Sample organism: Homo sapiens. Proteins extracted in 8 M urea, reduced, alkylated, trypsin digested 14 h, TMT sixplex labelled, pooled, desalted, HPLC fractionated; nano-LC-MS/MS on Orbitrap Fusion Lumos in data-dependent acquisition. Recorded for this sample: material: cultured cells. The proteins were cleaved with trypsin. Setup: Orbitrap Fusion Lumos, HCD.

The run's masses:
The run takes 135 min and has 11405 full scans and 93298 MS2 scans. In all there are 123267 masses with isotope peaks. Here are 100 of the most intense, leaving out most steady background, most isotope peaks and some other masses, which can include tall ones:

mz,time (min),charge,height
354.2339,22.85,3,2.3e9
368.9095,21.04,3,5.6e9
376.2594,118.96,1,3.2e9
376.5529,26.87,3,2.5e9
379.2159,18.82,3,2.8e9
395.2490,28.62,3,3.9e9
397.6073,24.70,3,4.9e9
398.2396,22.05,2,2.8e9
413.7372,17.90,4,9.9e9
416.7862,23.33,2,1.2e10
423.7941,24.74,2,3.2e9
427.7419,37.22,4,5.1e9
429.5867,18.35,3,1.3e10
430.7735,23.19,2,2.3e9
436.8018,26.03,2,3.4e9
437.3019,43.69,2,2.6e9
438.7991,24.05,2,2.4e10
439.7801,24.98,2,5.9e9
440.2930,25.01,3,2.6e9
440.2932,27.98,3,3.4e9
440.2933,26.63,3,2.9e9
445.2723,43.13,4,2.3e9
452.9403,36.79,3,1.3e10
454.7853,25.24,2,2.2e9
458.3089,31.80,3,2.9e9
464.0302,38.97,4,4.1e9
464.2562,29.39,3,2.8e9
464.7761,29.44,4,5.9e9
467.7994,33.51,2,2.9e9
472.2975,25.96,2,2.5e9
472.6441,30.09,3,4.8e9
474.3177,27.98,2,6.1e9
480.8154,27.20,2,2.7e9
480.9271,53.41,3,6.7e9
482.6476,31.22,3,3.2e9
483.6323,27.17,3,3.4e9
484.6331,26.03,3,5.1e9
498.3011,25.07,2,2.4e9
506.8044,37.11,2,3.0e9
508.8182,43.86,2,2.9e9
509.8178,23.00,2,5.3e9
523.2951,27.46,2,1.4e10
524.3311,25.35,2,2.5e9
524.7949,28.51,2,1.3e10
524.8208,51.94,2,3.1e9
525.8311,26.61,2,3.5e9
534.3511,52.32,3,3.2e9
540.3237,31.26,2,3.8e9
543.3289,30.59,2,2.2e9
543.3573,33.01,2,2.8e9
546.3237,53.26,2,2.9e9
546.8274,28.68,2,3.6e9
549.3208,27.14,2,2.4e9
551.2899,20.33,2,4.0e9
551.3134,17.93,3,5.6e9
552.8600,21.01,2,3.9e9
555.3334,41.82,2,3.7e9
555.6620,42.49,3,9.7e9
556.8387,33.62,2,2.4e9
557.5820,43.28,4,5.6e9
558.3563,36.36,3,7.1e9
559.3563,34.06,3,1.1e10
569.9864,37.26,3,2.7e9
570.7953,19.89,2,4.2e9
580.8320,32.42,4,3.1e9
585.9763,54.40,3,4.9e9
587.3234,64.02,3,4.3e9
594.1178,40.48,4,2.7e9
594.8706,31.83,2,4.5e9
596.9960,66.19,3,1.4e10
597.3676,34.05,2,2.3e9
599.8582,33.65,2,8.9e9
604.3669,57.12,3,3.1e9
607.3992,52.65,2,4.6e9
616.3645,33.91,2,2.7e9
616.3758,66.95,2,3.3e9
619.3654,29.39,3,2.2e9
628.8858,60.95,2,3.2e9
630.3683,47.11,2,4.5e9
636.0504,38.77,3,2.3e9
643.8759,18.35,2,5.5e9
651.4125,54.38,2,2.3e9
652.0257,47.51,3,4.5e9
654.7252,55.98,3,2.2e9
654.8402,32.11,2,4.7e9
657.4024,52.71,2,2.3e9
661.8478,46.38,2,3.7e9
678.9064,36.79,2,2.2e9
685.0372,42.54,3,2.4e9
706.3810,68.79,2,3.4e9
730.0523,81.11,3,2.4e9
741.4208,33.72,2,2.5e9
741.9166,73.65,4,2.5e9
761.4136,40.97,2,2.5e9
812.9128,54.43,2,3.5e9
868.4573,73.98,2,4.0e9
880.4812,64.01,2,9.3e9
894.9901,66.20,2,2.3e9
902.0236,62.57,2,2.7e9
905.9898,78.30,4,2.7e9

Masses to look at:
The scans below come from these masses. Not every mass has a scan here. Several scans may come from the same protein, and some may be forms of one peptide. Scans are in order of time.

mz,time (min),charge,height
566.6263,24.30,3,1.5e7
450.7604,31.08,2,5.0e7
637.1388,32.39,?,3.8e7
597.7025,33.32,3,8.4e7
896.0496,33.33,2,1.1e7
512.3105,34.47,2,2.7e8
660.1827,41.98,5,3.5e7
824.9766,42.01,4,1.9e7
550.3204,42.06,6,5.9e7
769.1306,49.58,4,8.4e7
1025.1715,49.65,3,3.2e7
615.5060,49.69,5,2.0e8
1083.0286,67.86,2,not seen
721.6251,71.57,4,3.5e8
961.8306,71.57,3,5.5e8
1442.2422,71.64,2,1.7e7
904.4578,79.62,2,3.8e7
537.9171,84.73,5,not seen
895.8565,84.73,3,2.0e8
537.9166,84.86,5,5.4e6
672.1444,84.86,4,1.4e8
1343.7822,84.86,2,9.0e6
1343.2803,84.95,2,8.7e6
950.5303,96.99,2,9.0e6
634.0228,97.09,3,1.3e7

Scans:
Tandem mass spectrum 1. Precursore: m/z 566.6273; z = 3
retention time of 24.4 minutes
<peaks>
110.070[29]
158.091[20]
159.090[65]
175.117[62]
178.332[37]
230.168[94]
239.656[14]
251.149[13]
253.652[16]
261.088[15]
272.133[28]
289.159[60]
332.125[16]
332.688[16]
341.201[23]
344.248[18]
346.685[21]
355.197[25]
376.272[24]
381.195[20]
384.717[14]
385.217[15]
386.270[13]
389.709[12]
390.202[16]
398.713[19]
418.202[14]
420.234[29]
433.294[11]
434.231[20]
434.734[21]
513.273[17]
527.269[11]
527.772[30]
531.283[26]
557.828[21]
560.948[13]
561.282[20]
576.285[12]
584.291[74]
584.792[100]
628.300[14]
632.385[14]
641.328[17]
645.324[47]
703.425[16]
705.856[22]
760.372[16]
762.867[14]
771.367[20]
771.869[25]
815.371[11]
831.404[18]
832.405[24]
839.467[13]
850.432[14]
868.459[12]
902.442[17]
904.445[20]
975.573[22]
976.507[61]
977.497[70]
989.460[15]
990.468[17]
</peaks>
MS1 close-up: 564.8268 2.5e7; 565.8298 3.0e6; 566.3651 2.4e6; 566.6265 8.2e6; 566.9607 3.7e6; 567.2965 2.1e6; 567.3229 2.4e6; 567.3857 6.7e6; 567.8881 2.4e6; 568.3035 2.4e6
Candidate sequences:
1. [TMT6plex]-RHGESAWNLENR [confident, 99%]
From: Phosphoglycerate mutase 1 (PGAM1, P18669)
Fragment matches: 110.070 immonium H, 158.091 y1-NH3, 159.090 immonium W, 175.117 y1, 230.168 whole tag, 253.652 b2-NH3^2, 272.133 y2-NH3, 289.159 y2, 346.685 b4-NH3^2, 355.197 b4^2, 386.270 b1, 389.709 b5-H2O^2, 390.202 b5-NH3^2, 398.713 b5^2, 418.202 y3, 434.231 b6^2, 434.734 b6^2 M+1, 513.273 y4-H2O, 527.269 b7^2, 531.283 y4, 560.948 prec-NH3^3, 561.282 prec-NH3^3 M+1, 584.291 b8^2, 584.792 b8^2 M+1, 628.300 y5-NH3, 645.324 y5, 831.404 y6, 850.432 b6-NH3, 902.442 y7

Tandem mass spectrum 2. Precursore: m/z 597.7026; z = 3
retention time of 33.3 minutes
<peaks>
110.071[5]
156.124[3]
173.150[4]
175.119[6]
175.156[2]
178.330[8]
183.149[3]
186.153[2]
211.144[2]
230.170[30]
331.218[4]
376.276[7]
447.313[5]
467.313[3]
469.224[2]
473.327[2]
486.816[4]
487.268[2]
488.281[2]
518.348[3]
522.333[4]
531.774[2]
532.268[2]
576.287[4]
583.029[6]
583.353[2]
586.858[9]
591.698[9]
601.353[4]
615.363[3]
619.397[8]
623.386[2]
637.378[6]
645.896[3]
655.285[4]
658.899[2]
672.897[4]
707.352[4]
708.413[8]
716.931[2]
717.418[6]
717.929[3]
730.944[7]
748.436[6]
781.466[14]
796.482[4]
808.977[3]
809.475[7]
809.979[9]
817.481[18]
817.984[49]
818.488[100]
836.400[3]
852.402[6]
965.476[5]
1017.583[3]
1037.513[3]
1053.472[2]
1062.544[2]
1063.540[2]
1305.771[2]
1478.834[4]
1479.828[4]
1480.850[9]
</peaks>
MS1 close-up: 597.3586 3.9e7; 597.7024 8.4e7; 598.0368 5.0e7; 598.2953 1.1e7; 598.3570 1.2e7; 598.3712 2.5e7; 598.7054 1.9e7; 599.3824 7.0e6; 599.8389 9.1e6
Candidate sequences:
1. [TMT6plex]-TGLNK[TMT6plex]AETAAK[TMT6plex] [confident, 99%]
From: Phosphoglycerate mutase 1 (PGAM1, P18669) (or a close relative)
Fragment matches: 230.170 whole tag, 331.218 b1, 376.276 y1, 447.313 y2, 473.327 a3, 486.816 b5^2, 518.348 y3, 522.333 b6^2, 586.858 b7^2, 591.698 prec-H2O^3, 615.363 b4, 619.397 y4, 637.378 b8^2, 645.896 y8^2, 672.897 b9^2, 708.413 b10^2, 730.944 y10^2, 748.436 y5

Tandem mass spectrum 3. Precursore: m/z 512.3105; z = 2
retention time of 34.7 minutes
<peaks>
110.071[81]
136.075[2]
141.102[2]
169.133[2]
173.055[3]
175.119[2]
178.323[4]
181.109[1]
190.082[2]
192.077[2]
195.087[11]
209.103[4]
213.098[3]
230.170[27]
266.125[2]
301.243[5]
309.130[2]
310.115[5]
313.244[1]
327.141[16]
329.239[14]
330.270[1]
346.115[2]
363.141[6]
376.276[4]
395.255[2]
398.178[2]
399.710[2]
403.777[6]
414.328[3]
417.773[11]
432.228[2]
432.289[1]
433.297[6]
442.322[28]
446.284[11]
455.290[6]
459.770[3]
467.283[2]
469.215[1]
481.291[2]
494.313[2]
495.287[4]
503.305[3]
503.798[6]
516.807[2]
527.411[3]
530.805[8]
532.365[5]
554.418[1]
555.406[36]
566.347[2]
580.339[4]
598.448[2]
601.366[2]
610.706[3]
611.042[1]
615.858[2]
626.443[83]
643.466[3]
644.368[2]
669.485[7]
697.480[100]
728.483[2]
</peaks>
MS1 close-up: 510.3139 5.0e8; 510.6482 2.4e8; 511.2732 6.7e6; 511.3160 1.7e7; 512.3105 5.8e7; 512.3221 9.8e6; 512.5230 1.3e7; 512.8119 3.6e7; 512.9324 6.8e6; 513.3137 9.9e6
Candidate sequences:
1. [TMT6plex]-VLIAAHGN [confident, 99%]
From: Phosphoglycerate mutase 1 (PGAM1, P18669) (or a close relative)
Fragment matches: 110.071 immonium H, 173.055 y2-NH3, 181.109 internal-AH-CO, 190.082 y2, 195.087 internal-HG, 209.103 internal-AH, 230.170 whole tag, 266.125 internal-AHG, 301.243 a1, 309.130 y3-H2O, 310.115 y3-NH3, 327.141 y3, 329.239 b1, 398.178 y4, 414.328 a2, 417.773 b6^2, 442.322 b2, 446.284 b7^2, 469.215 y5, 503.305 prec-H2O^2, 503.798 prec-NH3^2, 527.411 a3, 555.406 b3, 598.448 a4, 626.443 b4, 669.485 a5, 697.480 b5

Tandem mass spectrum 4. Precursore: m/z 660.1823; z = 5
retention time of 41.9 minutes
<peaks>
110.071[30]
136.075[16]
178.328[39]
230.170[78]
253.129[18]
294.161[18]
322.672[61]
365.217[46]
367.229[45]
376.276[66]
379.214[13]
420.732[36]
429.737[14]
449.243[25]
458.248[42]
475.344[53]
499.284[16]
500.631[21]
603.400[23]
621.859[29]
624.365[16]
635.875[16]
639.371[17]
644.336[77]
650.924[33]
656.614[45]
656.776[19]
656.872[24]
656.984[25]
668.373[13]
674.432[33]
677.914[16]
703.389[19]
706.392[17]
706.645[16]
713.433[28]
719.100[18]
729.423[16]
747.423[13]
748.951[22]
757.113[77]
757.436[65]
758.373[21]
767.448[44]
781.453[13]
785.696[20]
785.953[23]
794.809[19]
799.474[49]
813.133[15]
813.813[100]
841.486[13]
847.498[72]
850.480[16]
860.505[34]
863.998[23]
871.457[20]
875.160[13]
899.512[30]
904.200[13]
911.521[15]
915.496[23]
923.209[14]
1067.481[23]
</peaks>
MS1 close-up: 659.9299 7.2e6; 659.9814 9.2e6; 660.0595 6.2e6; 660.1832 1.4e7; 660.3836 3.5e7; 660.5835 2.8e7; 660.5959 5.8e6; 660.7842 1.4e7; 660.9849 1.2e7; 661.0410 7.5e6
Candidate sequences:
1. [TMT6plex]-HYGGLTGLNK[TMT6plex]AETAAK[TMT6plex]HGEAQVK[TMT6plex] [confident, 99%]
From: Phosphoglycerate mutase 1 (PGAM1, P18669) (or a close relative)
Fragment matches: 110.071 immonium H, 136.075 immonium Y, 230.170 whole tag, 294.161 b3^2, 322.672 b4^2, 367.229 b1, 376.276 y1, 379.214 b5^2, 420.732 b6-H2O^2, 429.737 b6^2, 449.243 b7-H2O^2, 458.248 b7^2, 475.344 y2, 499.284 y7^2, 500.631 b10^3, 603.400 y3, 644.336 b4, 656.776 prec-NH3^5, 677.914 y8^2, 713.433 y9^2, 719.100 y14^3, 748.951 y10^2, 757.113 y15^3, 767.448 b16^3, 785.953 b11^2, 794.809 y16^3, 799.474 y11^2, 813.133 b17^3, 813.813 y17^3, 847.498 y18^3, 850.480 b12^2, 860.505 y6, 863.998 y12^2, 875.160 b19^3, 899.512 y13^2, 904.200 y20^3, 915.496 b7, 923.209 y21^3

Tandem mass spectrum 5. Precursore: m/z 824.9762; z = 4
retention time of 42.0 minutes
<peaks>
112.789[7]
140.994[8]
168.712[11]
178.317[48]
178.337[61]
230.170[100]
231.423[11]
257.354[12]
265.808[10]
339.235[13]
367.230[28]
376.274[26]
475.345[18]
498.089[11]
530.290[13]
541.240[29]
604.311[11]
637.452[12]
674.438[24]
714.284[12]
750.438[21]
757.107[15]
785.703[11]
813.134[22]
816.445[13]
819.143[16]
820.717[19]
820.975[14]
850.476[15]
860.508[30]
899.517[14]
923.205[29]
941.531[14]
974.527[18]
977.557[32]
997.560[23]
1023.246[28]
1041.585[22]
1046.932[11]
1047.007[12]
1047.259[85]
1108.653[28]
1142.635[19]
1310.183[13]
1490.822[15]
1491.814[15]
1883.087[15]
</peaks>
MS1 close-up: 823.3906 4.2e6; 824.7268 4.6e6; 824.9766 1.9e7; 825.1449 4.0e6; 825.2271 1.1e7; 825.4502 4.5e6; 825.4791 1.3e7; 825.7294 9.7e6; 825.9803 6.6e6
Same neutral mass as scan 4, at another charge and at about the same time. Recurring here: that scan's b12^2, b17^3, y1, y2, y6, y13^2, y15^3 and y21^3.
Candidate sequences:
1. [TMT6plex]-HYGGLTGLNK[TMT6plex]AETAAK[TMT6plex]HGEAQVK[TMT6plex] [confident, 99%]
From: Phosphoglycerate mutase 1 (PGAM1, P18669) (or a close relative)
Fragment matches: 230.170 whole tag, 339.235 a1, 367.230 b1, 376.274 y1, 475.345 y2, 530.290 b2, 674.438 y4, 750.438 b10^2, 757.107 y15^3, 813.134 b17^3, 820.717 prec-NH3^4, 820.975 prec-NH3^4 M+1, 850.476 b12^2, 860.508 y6, 899.517 y13^2, 923.205 y21^3, 941.531 b21^3, 974.527 b22^3, 977.557 y22^3, 997.560 y7, 1142.635 b9

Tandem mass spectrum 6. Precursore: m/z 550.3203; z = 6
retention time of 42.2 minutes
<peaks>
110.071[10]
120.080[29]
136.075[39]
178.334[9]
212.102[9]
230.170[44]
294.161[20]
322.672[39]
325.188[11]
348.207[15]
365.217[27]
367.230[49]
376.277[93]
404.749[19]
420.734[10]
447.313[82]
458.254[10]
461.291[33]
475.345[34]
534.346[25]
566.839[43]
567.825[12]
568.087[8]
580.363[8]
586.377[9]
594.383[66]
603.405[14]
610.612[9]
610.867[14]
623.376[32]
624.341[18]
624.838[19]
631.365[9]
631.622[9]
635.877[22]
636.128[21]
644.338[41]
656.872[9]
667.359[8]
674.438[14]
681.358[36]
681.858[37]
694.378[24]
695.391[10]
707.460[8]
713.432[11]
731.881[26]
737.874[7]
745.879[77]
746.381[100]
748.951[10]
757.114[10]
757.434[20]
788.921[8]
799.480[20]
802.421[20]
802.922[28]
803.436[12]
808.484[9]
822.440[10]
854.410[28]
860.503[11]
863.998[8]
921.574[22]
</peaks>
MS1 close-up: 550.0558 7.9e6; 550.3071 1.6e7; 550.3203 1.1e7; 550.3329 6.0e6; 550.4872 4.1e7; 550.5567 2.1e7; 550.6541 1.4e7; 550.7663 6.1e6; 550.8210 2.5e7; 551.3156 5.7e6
The same neutral mass as scan 5, at another charge and at about the same time. Recurring here: that scan's b1, y1, y2, y4, y6 and y15^3.
Candidate sequences:
1. [TMT6plex]-HYGGLTGLNK[TMT6plex]AETAAK[TMT6plex]HGEAQVK[TMT6plex] [confident, 99%]
From: Phosphoglycerate mutase 1 (PGAM1, P18669) (or a close relative)
Fragment matches: 110.071 immonium H, 136.075 immonium Y, 230.170 whole tag, 294.161 b3^2, 322.672 b4^2, 367.230 b1, 376.277 y1, 420.734 b6-H2O^2, 458.254 b7^2, 475.345 y2, 586.377 y3-NH3, 603.405 y3, 644.338 b4, 674.438 y4, 713.432 y9^2, 748.951 y10^2, 757.114 y15^3, 799.480 y11^2, 860.503 y6, 863.998 y12^2

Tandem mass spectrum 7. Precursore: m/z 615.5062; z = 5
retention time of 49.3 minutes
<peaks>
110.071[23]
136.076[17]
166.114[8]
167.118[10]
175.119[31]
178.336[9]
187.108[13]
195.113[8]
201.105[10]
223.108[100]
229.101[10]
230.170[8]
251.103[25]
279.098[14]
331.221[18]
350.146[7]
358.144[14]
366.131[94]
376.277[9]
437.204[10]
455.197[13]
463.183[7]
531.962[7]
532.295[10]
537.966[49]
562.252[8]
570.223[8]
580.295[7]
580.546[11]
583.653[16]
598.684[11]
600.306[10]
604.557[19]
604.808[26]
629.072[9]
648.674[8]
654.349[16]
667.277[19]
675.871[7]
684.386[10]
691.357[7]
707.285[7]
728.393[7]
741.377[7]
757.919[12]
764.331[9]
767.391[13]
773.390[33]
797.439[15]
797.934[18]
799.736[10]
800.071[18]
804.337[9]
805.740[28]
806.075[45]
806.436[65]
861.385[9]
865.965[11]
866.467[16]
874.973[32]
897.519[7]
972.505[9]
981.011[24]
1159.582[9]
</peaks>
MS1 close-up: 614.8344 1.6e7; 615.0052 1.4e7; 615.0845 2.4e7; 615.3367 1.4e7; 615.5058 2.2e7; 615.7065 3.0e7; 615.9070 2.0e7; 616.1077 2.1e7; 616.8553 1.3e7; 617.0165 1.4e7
Candidate sequences:
1. SYDVPPPPMEPDHPFYSNISK[TMT6plex]DRR [confident, 99%]
From: Phosphoglycerate mutase 1 (PGAM1, P18669) (or a close relative)
Fragment matches: 110.071 immonium H, 136.076 immonium Y, 166.114 y2^2, 167.118 internal-PP-CO, 175.119 y1, 195.113 internal-PP, 201.105 internal-PM-CO, 223.108 a2, 229.101 internal-PM, 230.170 whole tag, 251.103 b2, 279.098 internal-YD, 331.221 y2, 350.146 internal-PDH, 358.144 internal-PME, 366.131 b3, 455.197 internal-PPME, 537.966 y11^3, 562.252 b5, 570.223 internal-PMEPD, 583.653 y12^3, 654.349 y14^3, 667.277 internal-PPMEPD, 675.871 y9-NH3^2, 684.386 y9^2, 707.285 internal-PMEPDH, 757.919 y10^2, 773.390 y17^3, 797.439 y11-H2O^2, 797.934 y11-NH3^2, 805.740 y18^3, 806.075 y18^3 M+1, 865.965 y12-H2O^2, 866.467 y12-NH3^2, 874.973 y12^2, 972.505 y14-NH3^2, 981.011 y14^2, 1159.582 y17^2

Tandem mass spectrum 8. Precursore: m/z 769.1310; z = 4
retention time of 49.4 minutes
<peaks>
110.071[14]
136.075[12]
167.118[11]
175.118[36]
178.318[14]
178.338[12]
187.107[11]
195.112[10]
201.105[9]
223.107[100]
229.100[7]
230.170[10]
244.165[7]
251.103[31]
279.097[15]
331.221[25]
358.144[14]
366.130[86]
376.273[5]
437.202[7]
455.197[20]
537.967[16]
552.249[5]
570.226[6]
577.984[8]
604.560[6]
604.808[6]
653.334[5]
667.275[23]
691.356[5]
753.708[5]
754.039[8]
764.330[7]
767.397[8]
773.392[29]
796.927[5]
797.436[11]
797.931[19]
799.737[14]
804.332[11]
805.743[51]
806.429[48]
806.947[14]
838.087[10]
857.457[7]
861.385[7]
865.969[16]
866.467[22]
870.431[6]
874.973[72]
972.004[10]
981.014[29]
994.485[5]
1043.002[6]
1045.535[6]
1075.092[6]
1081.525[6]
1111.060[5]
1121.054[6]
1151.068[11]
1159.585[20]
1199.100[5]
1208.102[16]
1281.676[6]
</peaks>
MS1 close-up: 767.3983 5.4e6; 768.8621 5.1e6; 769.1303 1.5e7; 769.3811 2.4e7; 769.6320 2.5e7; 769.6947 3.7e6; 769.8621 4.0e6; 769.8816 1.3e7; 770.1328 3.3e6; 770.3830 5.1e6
The same neutral mass as scan 7, in a different charge state and at about the same time. Shared peaks include that scan's y1, y2, y11^3, y12^2, y14^2, y17^2, y17^3 and y18^3.
Candidate sequences:
1. SYDVPPPPMEPDHPFYSNISK[TMT6plex]DRR [confident, 99%]
From: Phosphoglycerate mutase 1 (PGAM1, P18669) (or a close relative)
Fragment matches: 110.071 immonium H, 136.075 immonium Y, 167.118 internal-PP-CO, 175.118 y1, 195.112 internal-PP, 201.105 internal-PM-CO, 223.107 a2, 229.100 internal-PM, 230.170 whole tag, 251.103 b2, 279.097 internal-YD, 331.221 y2, 358.144 internal-PME, 366.130 b3, 455.197 internal-PPME, 537.967 y11^3, 552.249 internal-PPPME, 570.226 internal-PMEPD, 667.275 internal-PPMEPD, 773.392 y17^3, 797.436 y11-H2O^2, 797.931 y11-NH3^2, 805.743 y18^3, 838.087 y19^3, 865.969 y12-H2O^2, 866.467 y12-NH3^2, 870.431 y20^3, 874.973 y12^2, 972.004 y14-H2O^2, 981.014 y14^2, 1045.535 y15^2, 1111.060 y16^2, 1151.068 y17-NH3^2, 1159.585 y17^2, 1199.100 y18-H2O^2, 1208.102 y18^2

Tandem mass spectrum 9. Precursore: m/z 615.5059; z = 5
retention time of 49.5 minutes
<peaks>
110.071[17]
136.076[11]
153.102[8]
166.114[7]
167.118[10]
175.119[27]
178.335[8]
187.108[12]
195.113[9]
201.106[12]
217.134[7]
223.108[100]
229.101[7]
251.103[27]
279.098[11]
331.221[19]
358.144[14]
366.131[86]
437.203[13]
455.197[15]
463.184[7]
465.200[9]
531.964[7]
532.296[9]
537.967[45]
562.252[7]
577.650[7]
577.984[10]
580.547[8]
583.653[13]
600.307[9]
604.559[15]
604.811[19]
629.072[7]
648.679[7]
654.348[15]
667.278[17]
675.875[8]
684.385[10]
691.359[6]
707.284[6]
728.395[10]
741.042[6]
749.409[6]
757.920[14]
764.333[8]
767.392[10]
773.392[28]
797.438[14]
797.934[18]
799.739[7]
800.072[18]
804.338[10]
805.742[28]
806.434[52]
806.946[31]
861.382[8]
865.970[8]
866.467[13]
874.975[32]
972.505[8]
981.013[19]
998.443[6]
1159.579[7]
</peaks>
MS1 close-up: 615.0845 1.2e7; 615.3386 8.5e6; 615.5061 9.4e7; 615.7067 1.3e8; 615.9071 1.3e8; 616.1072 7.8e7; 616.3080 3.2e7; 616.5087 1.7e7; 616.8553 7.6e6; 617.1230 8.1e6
Same precursor as scan 7 and at about the same time. Recurring here: that scan's y11^3, y12^2, y12^3, y14^2, y14^3, y17^2, y17^3 and y18^3.
Candidate sequences:
1. SYDVPPPPMEPDHPFYSNISK[TMT6plex]DRR [confident, 99%]
From: Phosphoglycerate mutase 1 (PGAM1, P18669) (or a close relative)
Fragment matches: 110.071 immonium H, 136.076 immonium Y, 166.114 y2^2, 167.118 internal-PP-CO, 175.119 y1, 195.113 internal-PP, 201.106 internal-PM-CO, 223.108 a2, 229.101 internal-PM, 251.103 b2, 279.098 internal-YD, 331.221 y2, 358.144 internal-PME, 366.131 b3, 437.203 a4, 455.197 internal-PPME, 465.200 b4, 537.967 y11^3, 562.252 b5, 583.653 y12^3, 654.348 y14^3, 667.278 internal-PPMEPD, 675.875 y9-NH3^2, 684.385 y9^2, 707.284 internal-PMEPDH, 741.042 y16^3, 749.409 y10-NH3^2, 757.920 y10^2, 773.392 y17^3, 797.438 y11-H2O^2, 797.934 y11-NH3^2, 805.742 y18^3, 865.970 y12-H2O^2, 866.467 y12-NH3^2, 874.975 y12^2, 972.505 y14-NH3^2, 981.013 y14^2, 1159.579 y17^2

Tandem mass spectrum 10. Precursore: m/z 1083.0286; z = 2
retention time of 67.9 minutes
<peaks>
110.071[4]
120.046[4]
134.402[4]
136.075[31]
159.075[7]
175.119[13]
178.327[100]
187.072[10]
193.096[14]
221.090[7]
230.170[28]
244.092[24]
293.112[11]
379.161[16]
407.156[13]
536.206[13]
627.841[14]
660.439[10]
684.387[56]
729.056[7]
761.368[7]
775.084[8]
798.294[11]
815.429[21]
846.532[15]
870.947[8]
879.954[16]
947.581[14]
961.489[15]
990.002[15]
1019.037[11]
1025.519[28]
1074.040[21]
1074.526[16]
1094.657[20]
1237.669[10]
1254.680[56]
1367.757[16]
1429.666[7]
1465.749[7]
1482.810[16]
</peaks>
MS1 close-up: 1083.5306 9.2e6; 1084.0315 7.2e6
Candidate sequences:
1. DAGYEFDIC[Carbamidomethyl]FTSVQK[TMT6plex]R [confident, 99%]
From: Phosphoglycerate mutase 1 (PGAM1, P18669)
Fragment matches: 136.075 immonium Y, 159.075 a2, 175.119 y1, 187.072 b2, 193.096 internal-GY-CO, 221.090 internal-GY, 230.170 whole tag, 244.092 b3, 293.112 internal-YE, 379.161 a4, 407.156 b4, 536.206 b5, 627.841 y8^2, 660.439 y3, 684.387 y9^2, 798.294 b7, 815.429 y11^2, 846.532 y5, 870.947 y12-H2O^2, 879.954 y12^2, 947.581 y6, 961.489 y13^2, 990.002 y14^2, 1025.519 y15^2, 1074.040 prec-H2O^2, 1074.526 prec-NH3^2, 1094.657 y7, 1237.669 y8-NH3, 1254.680 y8, 1367.757 y9, 1465.749 y10-NH3, 1482.810 y10

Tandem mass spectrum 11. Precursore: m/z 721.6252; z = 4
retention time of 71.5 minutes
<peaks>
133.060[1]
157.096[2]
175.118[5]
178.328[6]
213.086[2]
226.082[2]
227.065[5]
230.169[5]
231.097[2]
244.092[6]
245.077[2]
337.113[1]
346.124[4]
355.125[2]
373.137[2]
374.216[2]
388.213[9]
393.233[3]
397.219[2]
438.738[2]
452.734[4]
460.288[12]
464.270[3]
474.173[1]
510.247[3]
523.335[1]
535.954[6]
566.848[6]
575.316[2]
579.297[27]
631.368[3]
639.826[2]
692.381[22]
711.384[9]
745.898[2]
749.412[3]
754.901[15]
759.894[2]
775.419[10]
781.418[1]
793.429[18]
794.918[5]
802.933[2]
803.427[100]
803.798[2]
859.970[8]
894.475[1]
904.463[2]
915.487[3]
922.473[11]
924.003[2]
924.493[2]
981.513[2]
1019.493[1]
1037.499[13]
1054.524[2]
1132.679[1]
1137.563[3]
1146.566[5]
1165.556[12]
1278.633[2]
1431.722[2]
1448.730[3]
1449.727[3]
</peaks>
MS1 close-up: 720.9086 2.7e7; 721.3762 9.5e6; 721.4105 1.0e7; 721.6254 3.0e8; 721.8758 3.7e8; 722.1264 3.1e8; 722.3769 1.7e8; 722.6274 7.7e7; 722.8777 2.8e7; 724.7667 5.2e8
Candidate sequences:
1. [TMT6plex]-YADLTEDQLPSC[Carbamidomethyl]ESLK[TMT6plex]DTIAR [confident, 99%]
From: Phosphoglycerate mutase 1 (PGAM1, P18669)
Fragment matches: 175.118 y1, 213.086 internal-TE-H2O, 227.065 internal-ED-H2O, 230.169 whole tag, 231.097 internal-TE, 244.092 internal-DQ, 245.077 internal-ED, 346.124 internal-TED, 355.125 internal-EDQ-H2O, 373.137 internal-EDQ, 393.233 b1, 460.288 y4, 464.270 b2, 523.335 y7^2, 535.954 y12^3, 566.848 y8^2, 575.316 y5, 579.297 b3, 631.368 y9^2, 692.381 b4, 711.384 y10^2, 745.898 y11-H2O^2, 754.901 y11^2, 775.419 b5-H2O, 793.429 b5, 794.918 y12-NH3^2, 803.427 y12^2, 859.970 y13^2, 894.475 a6, 904.463 b6-H2O, 915.487 y14-NH3^2, 922.473 b6, 924.003 y14^2, 981.513 y15^2, 1019.493 b7-H2O, 1037.499 b7, 1132.679 y8, 1137.563 a8, 1165.556 b8, 1278.633 b9

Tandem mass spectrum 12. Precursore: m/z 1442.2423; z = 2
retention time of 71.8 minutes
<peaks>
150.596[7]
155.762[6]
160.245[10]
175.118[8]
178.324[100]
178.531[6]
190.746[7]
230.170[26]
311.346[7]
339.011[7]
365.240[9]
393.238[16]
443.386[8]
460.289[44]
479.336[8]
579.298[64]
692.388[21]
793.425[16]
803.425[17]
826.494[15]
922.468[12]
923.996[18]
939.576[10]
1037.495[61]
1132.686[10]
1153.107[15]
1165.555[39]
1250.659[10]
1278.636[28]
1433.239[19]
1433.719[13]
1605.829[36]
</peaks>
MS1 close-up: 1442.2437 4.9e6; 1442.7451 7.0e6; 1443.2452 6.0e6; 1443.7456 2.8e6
Same neutral mass as scan 11, in a different charge state and at about the same time. Recurring here: scan 11's b7, b8, b9, y1, y4, y8, y12^2 and y14^2.
Candidate sequences:
1. [TMT6plex]-YADLTEDQLPSC[Carbamidomethyl]ESLK[TMT6plex]DTIAR [confident, 99%]
From: Phosphoglycerate mutase 1 (PGAM1, P18669)
Fragment matches: 175.118 y1, 230.170 whole tag, 365.240 a1, 393.238 b1, 460.289 y4, 579.298 b3, 692.388 b4, 793.425 b5, 803.425 y12^2, 922.468 b6, 923.996 y14^2, 1037.495 b7, 1132.686 y8, 1153.107 y18^2, 1165.555 b8, 1278.636 b9, 1433.239 prec-H2O^2, 1433.719 prec-NH3^2, 1605.829 y12

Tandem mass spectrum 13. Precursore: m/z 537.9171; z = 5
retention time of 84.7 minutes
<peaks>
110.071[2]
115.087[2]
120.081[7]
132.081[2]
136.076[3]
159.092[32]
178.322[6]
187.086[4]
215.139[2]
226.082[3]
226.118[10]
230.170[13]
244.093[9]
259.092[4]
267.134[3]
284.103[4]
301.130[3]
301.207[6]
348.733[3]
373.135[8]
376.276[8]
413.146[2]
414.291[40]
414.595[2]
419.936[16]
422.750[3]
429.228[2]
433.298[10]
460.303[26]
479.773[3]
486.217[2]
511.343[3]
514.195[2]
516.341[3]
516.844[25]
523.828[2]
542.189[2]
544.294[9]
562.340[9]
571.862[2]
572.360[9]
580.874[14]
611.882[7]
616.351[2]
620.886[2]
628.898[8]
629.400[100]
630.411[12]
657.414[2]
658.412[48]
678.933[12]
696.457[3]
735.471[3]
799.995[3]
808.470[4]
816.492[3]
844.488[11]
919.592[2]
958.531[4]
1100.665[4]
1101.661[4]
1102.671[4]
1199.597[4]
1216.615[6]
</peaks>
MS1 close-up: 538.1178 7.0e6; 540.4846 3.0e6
Candidate sequences:
1. [TMT6plex]-ALPFWNEEIVPQIK[TMT6plex]EGK[TMT6plex] [confident, 99%]
From: Phosphoglycerate mutase 1 (PGAM1, P18669) (or a close relative)
Fragment matches: 120.081 immonium F, 159.092 immonium W, 226.082 internal-NE-H2O, 226.118 internal-PQ, 230.170 whole tag, 244.093 internal-NE, 259.092 internal-EE, 301.130 internal-WN, 301.207 b1, 373.135 internal-NEE, 376.276 y1, 414.291 b2, 419.936 y7^3, 433.298 y2, 460.303 y4^2, 486.217 internal-NEEI, 511.343 b3, 516.844 y5^2, 544.294 internal-LPFW, 562.340 y3, 571.862 y6-H2O^2, 572.360 y6-NH3^2, 580.874 y6^2, 620.886 y7-NH3^2, 629.400 y7^2, 657.414 internal-IK[TMT6plex]EG, 658.412 b4, 678.933 y8^2, 696.457 internal-PQIK[TMT6plex], 735.471 y9^2, 799.995 y10^2, 816.492 a5, 844.488 b5, 919.592 y4, 958.531 b6, 1199.597 b8-NH3, 1216.615 b8

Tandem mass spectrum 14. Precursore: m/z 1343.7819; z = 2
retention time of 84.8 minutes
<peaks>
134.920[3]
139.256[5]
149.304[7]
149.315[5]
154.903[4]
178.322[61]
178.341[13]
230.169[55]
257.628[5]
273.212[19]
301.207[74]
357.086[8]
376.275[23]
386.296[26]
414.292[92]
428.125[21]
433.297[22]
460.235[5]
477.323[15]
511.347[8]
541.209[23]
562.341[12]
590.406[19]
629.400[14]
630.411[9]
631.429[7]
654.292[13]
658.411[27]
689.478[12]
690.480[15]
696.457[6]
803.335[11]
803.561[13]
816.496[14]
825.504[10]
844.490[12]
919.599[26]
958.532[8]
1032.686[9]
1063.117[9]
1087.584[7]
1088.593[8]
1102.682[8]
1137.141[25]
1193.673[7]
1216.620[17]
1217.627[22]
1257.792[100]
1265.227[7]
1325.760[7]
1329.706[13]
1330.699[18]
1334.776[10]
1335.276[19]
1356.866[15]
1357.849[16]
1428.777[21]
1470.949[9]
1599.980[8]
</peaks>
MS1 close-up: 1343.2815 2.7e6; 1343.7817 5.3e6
Candidate sequences:
1. [TMT6plex]-ALPFWNEEIVPQIK[TMT6plex]EGK[TMT6plex] selected as M+1 [confident, 99%]
From: Phosphoglycerate mutase 1 (PGAM1, P18669) (or a close relative)
Fragment matches: 230.169 whole tag, 273.212 a1, 301.207 b1, 376.275 y1, 386.296 a2, 414.292 b2, 433.297 y2, 511.347 b3, 562.341 y3, 658.411 b4, 696.457 internal-PQIK[TMT6plex], 803.335 internal-PFWNEE, 816.496 a5, 825.504 internal-PQIK[TMT6plex]E, 844.490 b5, 919.599 y4, 958.532 b6, 1032.686 y5, 1087.584 b7, 1088.593 b7 M+1, 1216.620 b8, 1217.627 b8 M+1, 1257.792 y7, 1329.706 b9, 1330.699 b9 M+1, 1334.776 prec-NH3^2, 1335.276 prec-NH3^2 M+1, 1356.866 y8, 1428.777 b10

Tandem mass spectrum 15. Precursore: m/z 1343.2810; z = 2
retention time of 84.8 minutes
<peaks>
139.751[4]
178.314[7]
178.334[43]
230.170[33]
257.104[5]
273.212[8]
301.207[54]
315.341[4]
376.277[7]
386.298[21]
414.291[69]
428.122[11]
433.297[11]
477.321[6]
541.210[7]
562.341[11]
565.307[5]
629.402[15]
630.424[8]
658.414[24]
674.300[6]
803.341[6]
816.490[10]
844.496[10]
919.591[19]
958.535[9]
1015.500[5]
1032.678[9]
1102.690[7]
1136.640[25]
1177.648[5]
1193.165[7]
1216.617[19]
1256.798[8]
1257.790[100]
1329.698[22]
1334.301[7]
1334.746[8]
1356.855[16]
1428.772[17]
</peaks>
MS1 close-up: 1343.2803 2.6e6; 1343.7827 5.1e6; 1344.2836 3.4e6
Same neutral mass as scan 13, at another charge and at about the same time. The peaks in common include scan 13's b4, b5, b6, b8, y1, y2, y3 and y4.
Candidate sequences:
1. [TMT6plex]-ALPFWNEEIVPQIK[TMT6plex]EGK[TMT6plex] [confident, 99%]
From: Phosphoglycerate mutase 1 (PGAM1, P18669) (or a close relative)
Fragment matches: 230.170 whole tag, 273.212 a1, 301.207 b1, 376.277 y1, 386.298 a2, 414.291 b2, 433.297 y2, 562.341 y3, 658.414 b4, 803.341 internal-PFWNEE, 844.496 b5, 919.591 y4, 958.535 b6, 1032.678 y5, 1136.640 y15^2, 1193.165 y16^2, 1216.617 b8, 1257.790 y7, 1329.698 b9, 1334.301 prec-H2O^2, 1334.746 prec-NH3^2, 1356.855 y8, 1428.772 b10

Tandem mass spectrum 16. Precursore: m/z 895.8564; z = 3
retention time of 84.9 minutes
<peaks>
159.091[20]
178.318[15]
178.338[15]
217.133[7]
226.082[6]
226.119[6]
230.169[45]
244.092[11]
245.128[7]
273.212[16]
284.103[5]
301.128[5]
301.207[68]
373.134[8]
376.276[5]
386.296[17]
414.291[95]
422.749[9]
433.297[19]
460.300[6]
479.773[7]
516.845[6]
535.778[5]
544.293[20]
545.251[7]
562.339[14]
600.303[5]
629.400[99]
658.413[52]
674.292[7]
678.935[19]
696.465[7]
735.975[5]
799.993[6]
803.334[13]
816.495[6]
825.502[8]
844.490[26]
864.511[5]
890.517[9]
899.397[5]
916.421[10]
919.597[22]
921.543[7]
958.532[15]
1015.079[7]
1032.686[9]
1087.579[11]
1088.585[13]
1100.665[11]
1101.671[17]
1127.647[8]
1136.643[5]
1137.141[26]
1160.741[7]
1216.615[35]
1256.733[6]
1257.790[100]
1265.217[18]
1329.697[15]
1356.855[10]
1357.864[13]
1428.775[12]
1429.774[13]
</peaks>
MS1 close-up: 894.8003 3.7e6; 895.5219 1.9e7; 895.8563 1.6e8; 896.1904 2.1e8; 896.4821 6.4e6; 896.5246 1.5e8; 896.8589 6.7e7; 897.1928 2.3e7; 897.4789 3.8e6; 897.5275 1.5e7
Same neutral mass as scan 15, in a different charge state and at about the same time. The peaks in common include scan 15's y1, y2, y3, y4, y5, y7, y8 and y15^2.
Candidate sequences:
1. [TMT6plex]-ALPFWNEEIVPQIK[TMT6plex]EGK[TMT6plex] [confident, 99%]
From: Phosphoglycerate mutase 1 (PGAM1, P18669) (or a close relative)
Fragment matches: 159.091 immonium W, 217.133 internal-PF-CO, 226.082 internal-NE-H2O, 226.119 internal-PQ, 230.169 whole tag, 244.092 internal-NE, 245.128 internal-PF, 273.212 a1, 301.128 internal-WN, 301.207 b1, 373.134 internal-NEE, 376.276 y1, 386.296 a2, 414.291 b2, 433.297 y2, 460.300 y4^2, 516.845 y5^2, 544.293 internal-LPFW, 545.251 internal-PFWN, 562.339 y3, 629.400 y7^2, 658.413 b4, 674.292 internal-PFWNE, 678.935 y8^2, 696.465 internal-PQIK[TMT6plex], 799.993 y10^2, 803.334 internal-PFWNEE, 816.495 a5, 825.502 internal-PQIK[TMT6plex]E, 844.490 b5, 864.511 y11^2, 919.597 y4, 921.543 y12^2, 958.532 b6, 1032.686 y5, 1087.579 b7, 1088.585 b7 M+1, 1127.647 y15-H2O^2, 1136.643 y15^2, 1160.741 y6, 1216.615 b8, 1257.790 y7, 1329.697 b9, 1356.855 y8, 1357.864 y8 M+1, 1428.775 b10, 1429.774 b10 M+1

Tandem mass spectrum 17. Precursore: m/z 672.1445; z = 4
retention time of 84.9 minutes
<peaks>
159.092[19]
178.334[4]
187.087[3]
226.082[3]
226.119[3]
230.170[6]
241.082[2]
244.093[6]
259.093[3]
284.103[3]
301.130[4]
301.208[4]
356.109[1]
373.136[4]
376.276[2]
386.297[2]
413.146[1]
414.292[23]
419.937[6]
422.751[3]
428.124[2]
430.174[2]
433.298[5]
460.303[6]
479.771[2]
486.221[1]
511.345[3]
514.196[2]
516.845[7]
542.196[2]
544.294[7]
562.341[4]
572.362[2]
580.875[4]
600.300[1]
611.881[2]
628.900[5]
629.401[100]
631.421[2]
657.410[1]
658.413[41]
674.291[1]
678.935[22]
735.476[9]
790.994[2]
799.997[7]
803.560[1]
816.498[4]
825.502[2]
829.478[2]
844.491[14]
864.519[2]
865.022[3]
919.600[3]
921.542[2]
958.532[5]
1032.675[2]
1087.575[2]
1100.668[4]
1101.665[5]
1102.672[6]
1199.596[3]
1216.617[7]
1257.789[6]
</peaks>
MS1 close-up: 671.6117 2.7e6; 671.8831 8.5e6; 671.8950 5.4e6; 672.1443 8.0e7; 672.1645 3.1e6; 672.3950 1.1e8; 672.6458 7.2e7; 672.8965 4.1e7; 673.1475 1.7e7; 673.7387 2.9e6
Same neutral mass as scan 13, in a different charge state and at about the same time. Recurring here: scan 13's y4^2, y5^2, y6^2, y7^2, y7^3, y8^2, y9^2 and y10^2.
Candidate sequences:
1. [TMT6plex]-ALPFWNEEIVPQIK[TMT6plex]EGK[TMT6plex] [confident, 99%]
From: Phosphoglycerate mutase 1 (PGAM1, P18669) (or a close relative)
Fragment matches: 159.092 immonium W, 226.082 internal-NE-H2O, 226.119 internal-PQ, 230.170 whole tag, 241.082 internal-EE-H2O, 244.093 internal-NE, 259.093 internal-EE, 301.130 internal-WN, 301.208 b1, 373.136 internal-NEE, 376.276 y1, 386.297 a2, 414.292 b2, 419.937 y7^3, 430.174 internal-WNE, 433.298 y2, 460.303 y4^2, 486.221 internal-NEEI, 511.345 b3, 516.845 y5^2, 544.294 internal-LPFW, 562.341 y3, 572.362 y6-NH3^2, 580.875 y6^2, 629.401 y7^2, 657.410 internal-IK[TMT6plex]EG, 658.413 b4, 674.291 internal-PFWNE, 678.935 y8^2, 735.476 y9^2, 790.994 y10-H2O^2, 799.997 y10^2, 816.498 a5, 825.502 internal-PQIK[TMT6plex]E, 844.491 b5, 864.519 y11^2, 865.022 y11^2 M+1, 919.600 y4, 921.542 y12^2, 958.532 b6, 1032.675 y5, 1087.575 b7, 1199.596 b8-NH3, 1216.617 b8, 1257.789 y7

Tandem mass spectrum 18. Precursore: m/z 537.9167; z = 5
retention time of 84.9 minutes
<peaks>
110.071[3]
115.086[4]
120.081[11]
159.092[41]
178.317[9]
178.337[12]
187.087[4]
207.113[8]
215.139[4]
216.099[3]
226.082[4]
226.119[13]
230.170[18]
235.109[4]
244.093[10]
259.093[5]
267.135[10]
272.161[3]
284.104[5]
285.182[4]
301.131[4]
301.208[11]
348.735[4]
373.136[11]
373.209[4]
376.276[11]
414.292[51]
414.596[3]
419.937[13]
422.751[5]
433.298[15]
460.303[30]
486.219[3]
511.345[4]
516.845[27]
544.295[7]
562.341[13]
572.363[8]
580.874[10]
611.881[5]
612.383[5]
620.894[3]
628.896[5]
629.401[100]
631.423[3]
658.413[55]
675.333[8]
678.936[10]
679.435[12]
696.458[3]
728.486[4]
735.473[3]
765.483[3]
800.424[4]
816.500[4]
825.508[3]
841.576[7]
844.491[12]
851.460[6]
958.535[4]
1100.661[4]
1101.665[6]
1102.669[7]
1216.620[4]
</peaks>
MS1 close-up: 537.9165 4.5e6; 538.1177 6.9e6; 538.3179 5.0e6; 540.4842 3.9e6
The same neutral mass as scan 16, at another charge and at about the same time. Recurring here: that scan's b8, y1, y2, y3, y4^2, y5^2, y7^2 and y8^2.
Candidate sequences:
1. [TMT6plex]-ALPFWNEEIVPQIK[TMT6plex]EGK[TMT6plex] [confident, 99%]
From: Phosphoglycerate mutase 1 (PGAM1, P18669) (or a close relative)
Fragment matches: 120.081 immonium F, 159.092 immonium W, 216.099 internal-NE-CO, 226.082 internal-NE-H2O, 226.119 internal-PQ, 230.170 whole tag, 244.093 internal-NE, 259.093 internal-EE, 301.131 internal-WN, 301.208 b1, 373.136 internal-NEE, 376.276 y1, 414.292 b2, 419.937 y7^3, 433.298 y2, 460.303 y4^2, 486.219 internal-NEEI, 511.345 b3, 516.845 y5^2, 544.295 internal-LPFW, 562.341 y3, 572.363 y6-NH3^2, 580.874 y6^2, 629.401 y7^2, 658.413 b4, 678.936 y8^2, 679.435 y8^2 M+1, 696.458 internal-PQIK[TMT6plex], 735.473 y9^2, 816.500 a5, 825.508 internal-PQIK[TMT6plex]E, 844.491 b5, 958.535 b6, 1216.620 b8

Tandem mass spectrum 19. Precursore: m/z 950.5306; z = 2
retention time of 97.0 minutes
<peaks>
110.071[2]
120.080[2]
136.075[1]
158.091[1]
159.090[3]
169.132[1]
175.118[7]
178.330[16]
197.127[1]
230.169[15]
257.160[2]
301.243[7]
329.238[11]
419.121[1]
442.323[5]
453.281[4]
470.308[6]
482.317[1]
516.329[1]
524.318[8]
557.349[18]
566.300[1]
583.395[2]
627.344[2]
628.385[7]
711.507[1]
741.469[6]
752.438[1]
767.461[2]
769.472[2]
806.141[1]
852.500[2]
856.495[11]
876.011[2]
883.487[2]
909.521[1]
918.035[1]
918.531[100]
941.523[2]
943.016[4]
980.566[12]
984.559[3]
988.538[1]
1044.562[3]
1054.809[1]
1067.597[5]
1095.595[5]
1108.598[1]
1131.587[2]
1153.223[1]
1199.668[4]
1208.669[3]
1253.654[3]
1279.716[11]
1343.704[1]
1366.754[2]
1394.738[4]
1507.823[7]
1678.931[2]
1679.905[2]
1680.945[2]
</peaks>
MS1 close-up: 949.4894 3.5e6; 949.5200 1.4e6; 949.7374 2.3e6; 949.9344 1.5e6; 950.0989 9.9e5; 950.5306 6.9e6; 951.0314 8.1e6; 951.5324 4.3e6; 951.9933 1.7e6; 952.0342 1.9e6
Candidate sequences:
1. [TMT6plex]-VLDAIDQM[Oxidation]WLPVVR [confident, 99%]
From: Phosphoglycerate mutase 1 (PGAM1, P18669) (or a close relative)
Fragment matches: 158.091 y1-NH3, 159.090 immonium W, 175.118 y1, 230.169 whole tag, 257.160 y2-NH3, 301.243 a1, 329.238 b1, 442.323 b2, 453.281 y4-NH3, 470.308 y4, 557.349 b3, 583.395 y5, 628.385 b4, 741.469 b5, 752.438 y6-NH3, 769.472 y6, 856.495 b6, 918.531 prec-CH4SO^2, 941.523 prec-H2O^2, 980.566 y8-CH4SO, 984.559 b7, 1044.562 y8, 1067.597 b8-CH4SO, 1095.595 y9-CH4SO, 1131.587 b8, 1208.669 y10-CH4SO, 1279.716 y11-CH4SO, 1343.704 y11, 1366.754 b10-CH4SO, 1394.738 y12-CH4SO, 1507.823 y13-CH4SO

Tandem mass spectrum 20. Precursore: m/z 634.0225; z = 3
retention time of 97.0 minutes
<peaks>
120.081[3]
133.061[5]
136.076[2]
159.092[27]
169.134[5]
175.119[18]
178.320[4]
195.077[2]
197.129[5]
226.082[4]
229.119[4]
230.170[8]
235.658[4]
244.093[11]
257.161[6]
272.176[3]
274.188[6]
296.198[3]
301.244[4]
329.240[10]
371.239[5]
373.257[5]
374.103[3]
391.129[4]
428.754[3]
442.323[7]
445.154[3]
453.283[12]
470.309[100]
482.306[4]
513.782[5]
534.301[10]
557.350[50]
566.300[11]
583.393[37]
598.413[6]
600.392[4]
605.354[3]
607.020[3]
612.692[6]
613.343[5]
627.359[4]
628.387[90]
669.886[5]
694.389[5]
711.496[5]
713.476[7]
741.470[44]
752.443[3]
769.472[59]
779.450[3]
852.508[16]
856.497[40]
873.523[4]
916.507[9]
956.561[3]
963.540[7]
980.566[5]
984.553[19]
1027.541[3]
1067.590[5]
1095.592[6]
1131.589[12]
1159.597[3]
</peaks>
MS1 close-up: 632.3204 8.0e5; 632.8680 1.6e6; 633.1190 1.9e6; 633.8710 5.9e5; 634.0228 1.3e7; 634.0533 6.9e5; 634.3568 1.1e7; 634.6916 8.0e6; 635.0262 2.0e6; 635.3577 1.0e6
The same neutral mass as scan 19, in a different charge state and at about the same time. Shared peaks include scan 19's b5, b6, b7, b8, y1, y4, y5 and y6.
Candidate sequences:
1. [TMT6plex]-VLDAIDQM[Oxidation]WLPVVR [confident, 99%]
From: Phosphoglycerate mutase 1 (PGAM1, P18669) (or a close relative)
Fragment matches: 159.092 immonium W, 169.134 internal-PV-CO, 175.119 y1, 197.129 internal-PV, 229.119 internal-LD, 230.170 whole tag, 235.658 y4^2, 244.093 internal-DQ, 257.161 y2-NH3, 274.188 y2, 296.198 internal-PVV, 301.244 a1, 329.240 b1, 373.257 y3, 391.129 internal-DQM[Oxidation], 442.323 b2, 453.283 y4-NH3, 470.309 y4, 557.350 b3, 583.393 y5, 600.392 a4, 612.692 prec-CH4SO^3, 628.387 b4, 713.476 a5, 741.470 b5, 752.443 y6-NH3, 769.472 y6, 852.508 y7-CH4SO, 856.497 b6, 916.507 y7, 956.561 a7, 980.566 y8-CH4SO, 984.553 b7, 1027.541 y8-NH3, 1067.590 b8-CH4SO, 1095.592 y9-CH4SO, 1131.589 b8, 1159.597 y9

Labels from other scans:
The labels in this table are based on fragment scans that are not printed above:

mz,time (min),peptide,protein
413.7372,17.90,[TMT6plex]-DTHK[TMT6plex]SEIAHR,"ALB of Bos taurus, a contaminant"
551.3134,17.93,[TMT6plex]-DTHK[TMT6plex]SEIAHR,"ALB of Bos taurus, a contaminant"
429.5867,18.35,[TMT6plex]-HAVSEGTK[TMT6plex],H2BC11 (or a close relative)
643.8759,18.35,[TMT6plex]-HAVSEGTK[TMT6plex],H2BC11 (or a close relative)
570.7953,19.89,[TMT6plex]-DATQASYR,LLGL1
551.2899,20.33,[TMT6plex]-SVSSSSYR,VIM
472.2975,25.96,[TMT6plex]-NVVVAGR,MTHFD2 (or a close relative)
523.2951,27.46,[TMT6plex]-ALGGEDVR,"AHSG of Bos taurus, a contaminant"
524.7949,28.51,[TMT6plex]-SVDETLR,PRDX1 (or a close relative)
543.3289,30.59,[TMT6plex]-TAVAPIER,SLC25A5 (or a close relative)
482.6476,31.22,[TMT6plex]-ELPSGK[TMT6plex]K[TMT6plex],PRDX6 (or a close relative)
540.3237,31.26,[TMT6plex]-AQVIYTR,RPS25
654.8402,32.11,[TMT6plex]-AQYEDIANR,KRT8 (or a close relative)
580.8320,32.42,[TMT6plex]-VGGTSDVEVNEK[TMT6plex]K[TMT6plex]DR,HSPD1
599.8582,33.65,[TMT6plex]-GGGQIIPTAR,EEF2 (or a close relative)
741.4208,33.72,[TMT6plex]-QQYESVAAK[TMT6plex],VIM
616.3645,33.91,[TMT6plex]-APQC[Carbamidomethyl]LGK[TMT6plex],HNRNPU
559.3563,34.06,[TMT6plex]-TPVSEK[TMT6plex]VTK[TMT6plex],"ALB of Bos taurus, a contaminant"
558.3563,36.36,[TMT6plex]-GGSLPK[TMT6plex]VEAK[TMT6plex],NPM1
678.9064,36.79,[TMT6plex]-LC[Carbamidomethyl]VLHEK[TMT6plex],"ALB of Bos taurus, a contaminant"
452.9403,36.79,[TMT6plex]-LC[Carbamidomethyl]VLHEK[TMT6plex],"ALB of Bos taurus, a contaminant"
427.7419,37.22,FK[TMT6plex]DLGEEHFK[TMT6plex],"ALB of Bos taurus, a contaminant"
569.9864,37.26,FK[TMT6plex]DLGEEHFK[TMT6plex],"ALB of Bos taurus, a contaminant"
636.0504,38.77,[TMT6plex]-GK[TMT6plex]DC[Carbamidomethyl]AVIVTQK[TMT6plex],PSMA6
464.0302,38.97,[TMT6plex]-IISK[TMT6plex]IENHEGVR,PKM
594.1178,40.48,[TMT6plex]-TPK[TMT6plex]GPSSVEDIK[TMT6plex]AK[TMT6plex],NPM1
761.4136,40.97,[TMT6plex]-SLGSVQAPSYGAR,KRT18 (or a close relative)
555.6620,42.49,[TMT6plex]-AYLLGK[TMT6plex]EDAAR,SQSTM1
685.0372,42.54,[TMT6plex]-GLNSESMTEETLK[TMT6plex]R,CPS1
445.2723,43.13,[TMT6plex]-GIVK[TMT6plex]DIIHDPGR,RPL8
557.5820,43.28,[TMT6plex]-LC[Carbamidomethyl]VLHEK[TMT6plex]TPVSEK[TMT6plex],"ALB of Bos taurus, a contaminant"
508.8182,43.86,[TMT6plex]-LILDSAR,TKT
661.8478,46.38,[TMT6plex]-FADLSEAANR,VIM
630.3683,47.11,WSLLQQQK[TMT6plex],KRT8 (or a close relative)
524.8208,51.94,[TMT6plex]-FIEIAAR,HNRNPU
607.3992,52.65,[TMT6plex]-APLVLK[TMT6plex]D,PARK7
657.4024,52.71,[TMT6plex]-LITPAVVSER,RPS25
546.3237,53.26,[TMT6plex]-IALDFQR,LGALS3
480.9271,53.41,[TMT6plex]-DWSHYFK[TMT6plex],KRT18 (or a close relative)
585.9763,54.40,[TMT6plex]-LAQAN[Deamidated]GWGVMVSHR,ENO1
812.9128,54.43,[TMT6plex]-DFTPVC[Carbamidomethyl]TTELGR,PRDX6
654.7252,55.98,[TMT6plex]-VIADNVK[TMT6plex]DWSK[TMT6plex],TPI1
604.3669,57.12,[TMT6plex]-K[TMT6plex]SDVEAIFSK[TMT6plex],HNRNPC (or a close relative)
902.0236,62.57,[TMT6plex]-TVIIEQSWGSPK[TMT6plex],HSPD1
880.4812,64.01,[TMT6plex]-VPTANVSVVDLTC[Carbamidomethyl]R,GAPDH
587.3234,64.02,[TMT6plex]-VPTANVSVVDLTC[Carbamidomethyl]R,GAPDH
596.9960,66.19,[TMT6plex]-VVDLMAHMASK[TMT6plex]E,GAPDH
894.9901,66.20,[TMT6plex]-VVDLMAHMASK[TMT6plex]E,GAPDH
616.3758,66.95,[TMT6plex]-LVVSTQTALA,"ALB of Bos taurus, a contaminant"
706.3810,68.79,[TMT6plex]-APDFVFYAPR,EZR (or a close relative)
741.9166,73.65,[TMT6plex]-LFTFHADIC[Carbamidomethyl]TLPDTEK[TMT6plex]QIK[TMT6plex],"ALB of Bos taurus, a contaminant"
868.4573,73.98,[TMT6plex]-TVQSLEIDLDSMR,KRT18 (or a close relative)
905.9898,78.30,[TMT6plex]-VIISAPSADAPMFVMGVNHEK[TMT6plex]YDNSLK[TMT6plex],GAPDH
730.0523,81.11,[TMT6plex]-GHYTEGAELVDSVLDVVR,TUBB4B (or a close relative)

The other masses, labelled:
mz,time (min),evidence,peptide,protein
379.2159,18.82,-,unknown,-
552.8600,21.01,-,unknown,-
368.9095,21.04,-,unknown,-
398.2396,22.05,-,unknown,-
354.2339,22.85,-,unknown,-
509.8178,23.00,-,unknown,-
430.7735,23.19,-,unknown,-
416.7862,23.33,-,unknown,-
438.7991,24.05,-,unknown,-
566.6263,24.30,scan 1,[TMT6plex]-RHGESAWNLENR,PGAM1
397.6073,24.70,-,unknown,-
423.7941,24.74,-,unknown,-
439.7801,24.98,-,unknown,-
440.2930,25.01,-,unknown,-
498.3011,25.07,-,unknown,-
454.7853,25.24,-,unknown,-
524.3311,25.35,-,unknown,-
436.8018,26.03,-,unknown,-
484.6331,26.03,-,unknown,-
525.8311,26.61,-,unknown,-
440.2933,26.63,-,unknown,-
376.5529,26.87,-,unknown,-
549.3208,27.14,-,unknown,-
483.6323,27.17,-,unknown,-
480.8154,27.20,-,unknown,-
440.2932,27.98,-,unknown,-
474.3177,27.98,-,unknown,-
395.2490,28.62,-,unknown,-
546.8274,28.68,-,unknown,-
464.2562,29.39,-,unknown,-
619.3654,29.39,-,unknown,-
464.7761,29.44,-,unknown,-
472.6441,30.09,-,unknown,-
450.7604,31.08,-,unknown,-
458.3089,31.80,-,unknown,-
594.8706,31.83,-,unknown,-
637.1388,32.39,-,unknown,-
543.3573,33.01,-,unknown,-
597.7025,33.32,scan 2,[TMT6plex]-TGLNK[TMT6plex]AETAAK[TMT6plex],PGAM1 (or a close relative)
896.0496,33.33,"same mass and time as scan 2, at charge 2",[TMT6plex]-TGLNK[TMT6plex]AETAAK[TMT6plex],PGAM1 (or a close relative)
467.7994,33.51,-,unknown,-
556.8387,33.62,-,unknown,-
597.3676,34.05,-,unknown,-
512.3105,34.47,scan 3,[TMT6plex]-VLIAAHGN,PGAM1 (or a close relative)
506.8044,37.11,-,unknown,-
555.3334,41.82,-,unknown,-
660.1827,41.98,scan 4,[TMT6plex]-HYGGLTGLNK[TMT6plex]AETAAK[TMT6plex]HGEAQVK[TMT6plex],PGAM1 (or a close relative)
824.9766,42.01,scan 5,[TMT6plex]-HYGGLTGLNK[TMT6plex]AETAAK[TMT6plex]HGEAQVK[TMT6plex],PGAM1 (or a close relative)
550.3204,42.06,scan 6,[TMT6plex]-HYGGLTGLNK[TMT6plex]AETAAK[TMT6plex]HGEAQVK[TMT6plex],PGAM1 (or a close relative)
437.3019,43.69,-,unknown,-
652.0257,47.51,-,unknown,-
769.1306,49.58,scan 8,SYDVPPPPMEPDHPFYSNISK[TMT6plex]DRR,PGAM1 (or a close relative)
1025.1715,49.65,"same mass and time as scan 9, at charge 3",SYDVPPPPMEPDHPFYSNISK[TMT6plex]DRR,PGAM1 (or a close relative)
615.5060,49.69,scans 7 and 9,SYDVPPPPMEPDHPFYSNISK[TMT6plex]DRR,PGAM1 (or a close relative)
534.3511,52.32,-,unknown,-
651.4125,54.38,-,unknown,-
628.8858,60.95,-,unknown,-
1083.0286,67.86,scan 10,DAGYEFDIC[Carbamidomethyl]FTSVQK[TMT6plex]R,PGAM1
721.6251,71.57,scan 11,[TMT6plex]-YADLTEDQLPSC[Carbamidomethyl]ESLK[TMT6plex]DTIAR,PGAM1
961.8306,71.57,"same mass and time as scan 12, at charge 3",[TMT6plex]-YADLTEDQLPSC[Carbamidomethyl]ESLK[TMT6plex]DTIAR,PGAM1
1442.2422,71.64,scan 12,[TMT6plex]-YADLTEDQLPSC[Carbamidomethyl]ESLK[TMT6plex]DTIAR,PGAM1
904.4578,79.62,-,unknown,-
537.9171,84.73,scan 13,[TMT6plex]-ALPFWNEEIVPQIK[TMT6plex]EGK[TMT6plex],PGAM1 (or a close relative)
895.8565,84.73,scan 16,[TMT6plex]-ALPFWNEEIVPQIK[TMT6plex]EGK[TMT6plex],PGAM1 (or a close relative)
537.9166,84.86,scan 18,[TMT6plex]-ALPFWNEEIVPQIK[TMT6plex]EGK[TMT6plex],PGAM1 (or a close relative)
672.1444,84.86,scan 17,[TMT6plex]-ALPFWNEEIVPQIK[TMT6plex]EGK[TMT6plex],PGAM1 (or a close relative)
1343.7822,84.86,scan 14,[TMT6plex]-ALPFWNEEIVPQIK[TMT6plex]EGK[TMT6plex] selected as M+1,PGAM1 (or a close relative)
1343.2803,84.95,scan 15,[TMT6plex]-ALPFWNEEIVPQIK[TMT6plex]EGK[TMT6plex],PGAM1 (or a close relative)
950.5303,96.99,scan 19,[TMT6plex]-VLDAIDQM[Oxidation]WLPVVR,PGAM1 (or a close relative)
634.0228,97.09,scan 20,[TMT6plex]-VLDAIDQM[Oxidation]WLPVVR,PGAM1 (or a close relative)
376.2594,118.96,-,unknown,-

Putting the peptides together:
- Scans 1, 2, 3, 4, 5, 6, 7, 8, 9, 10, 11, 12, 13, 14, 15, 16, 17, 18, 19 and 20: 9 peptides of Phosphoglycerate mutase 1 (PGAM1, P18669). These scans cover residues 10-21, 47-62, 70-83, 91-113, 118-179 and 181-188 of its 254 residues. 6 of the peptides could also come from a close relative.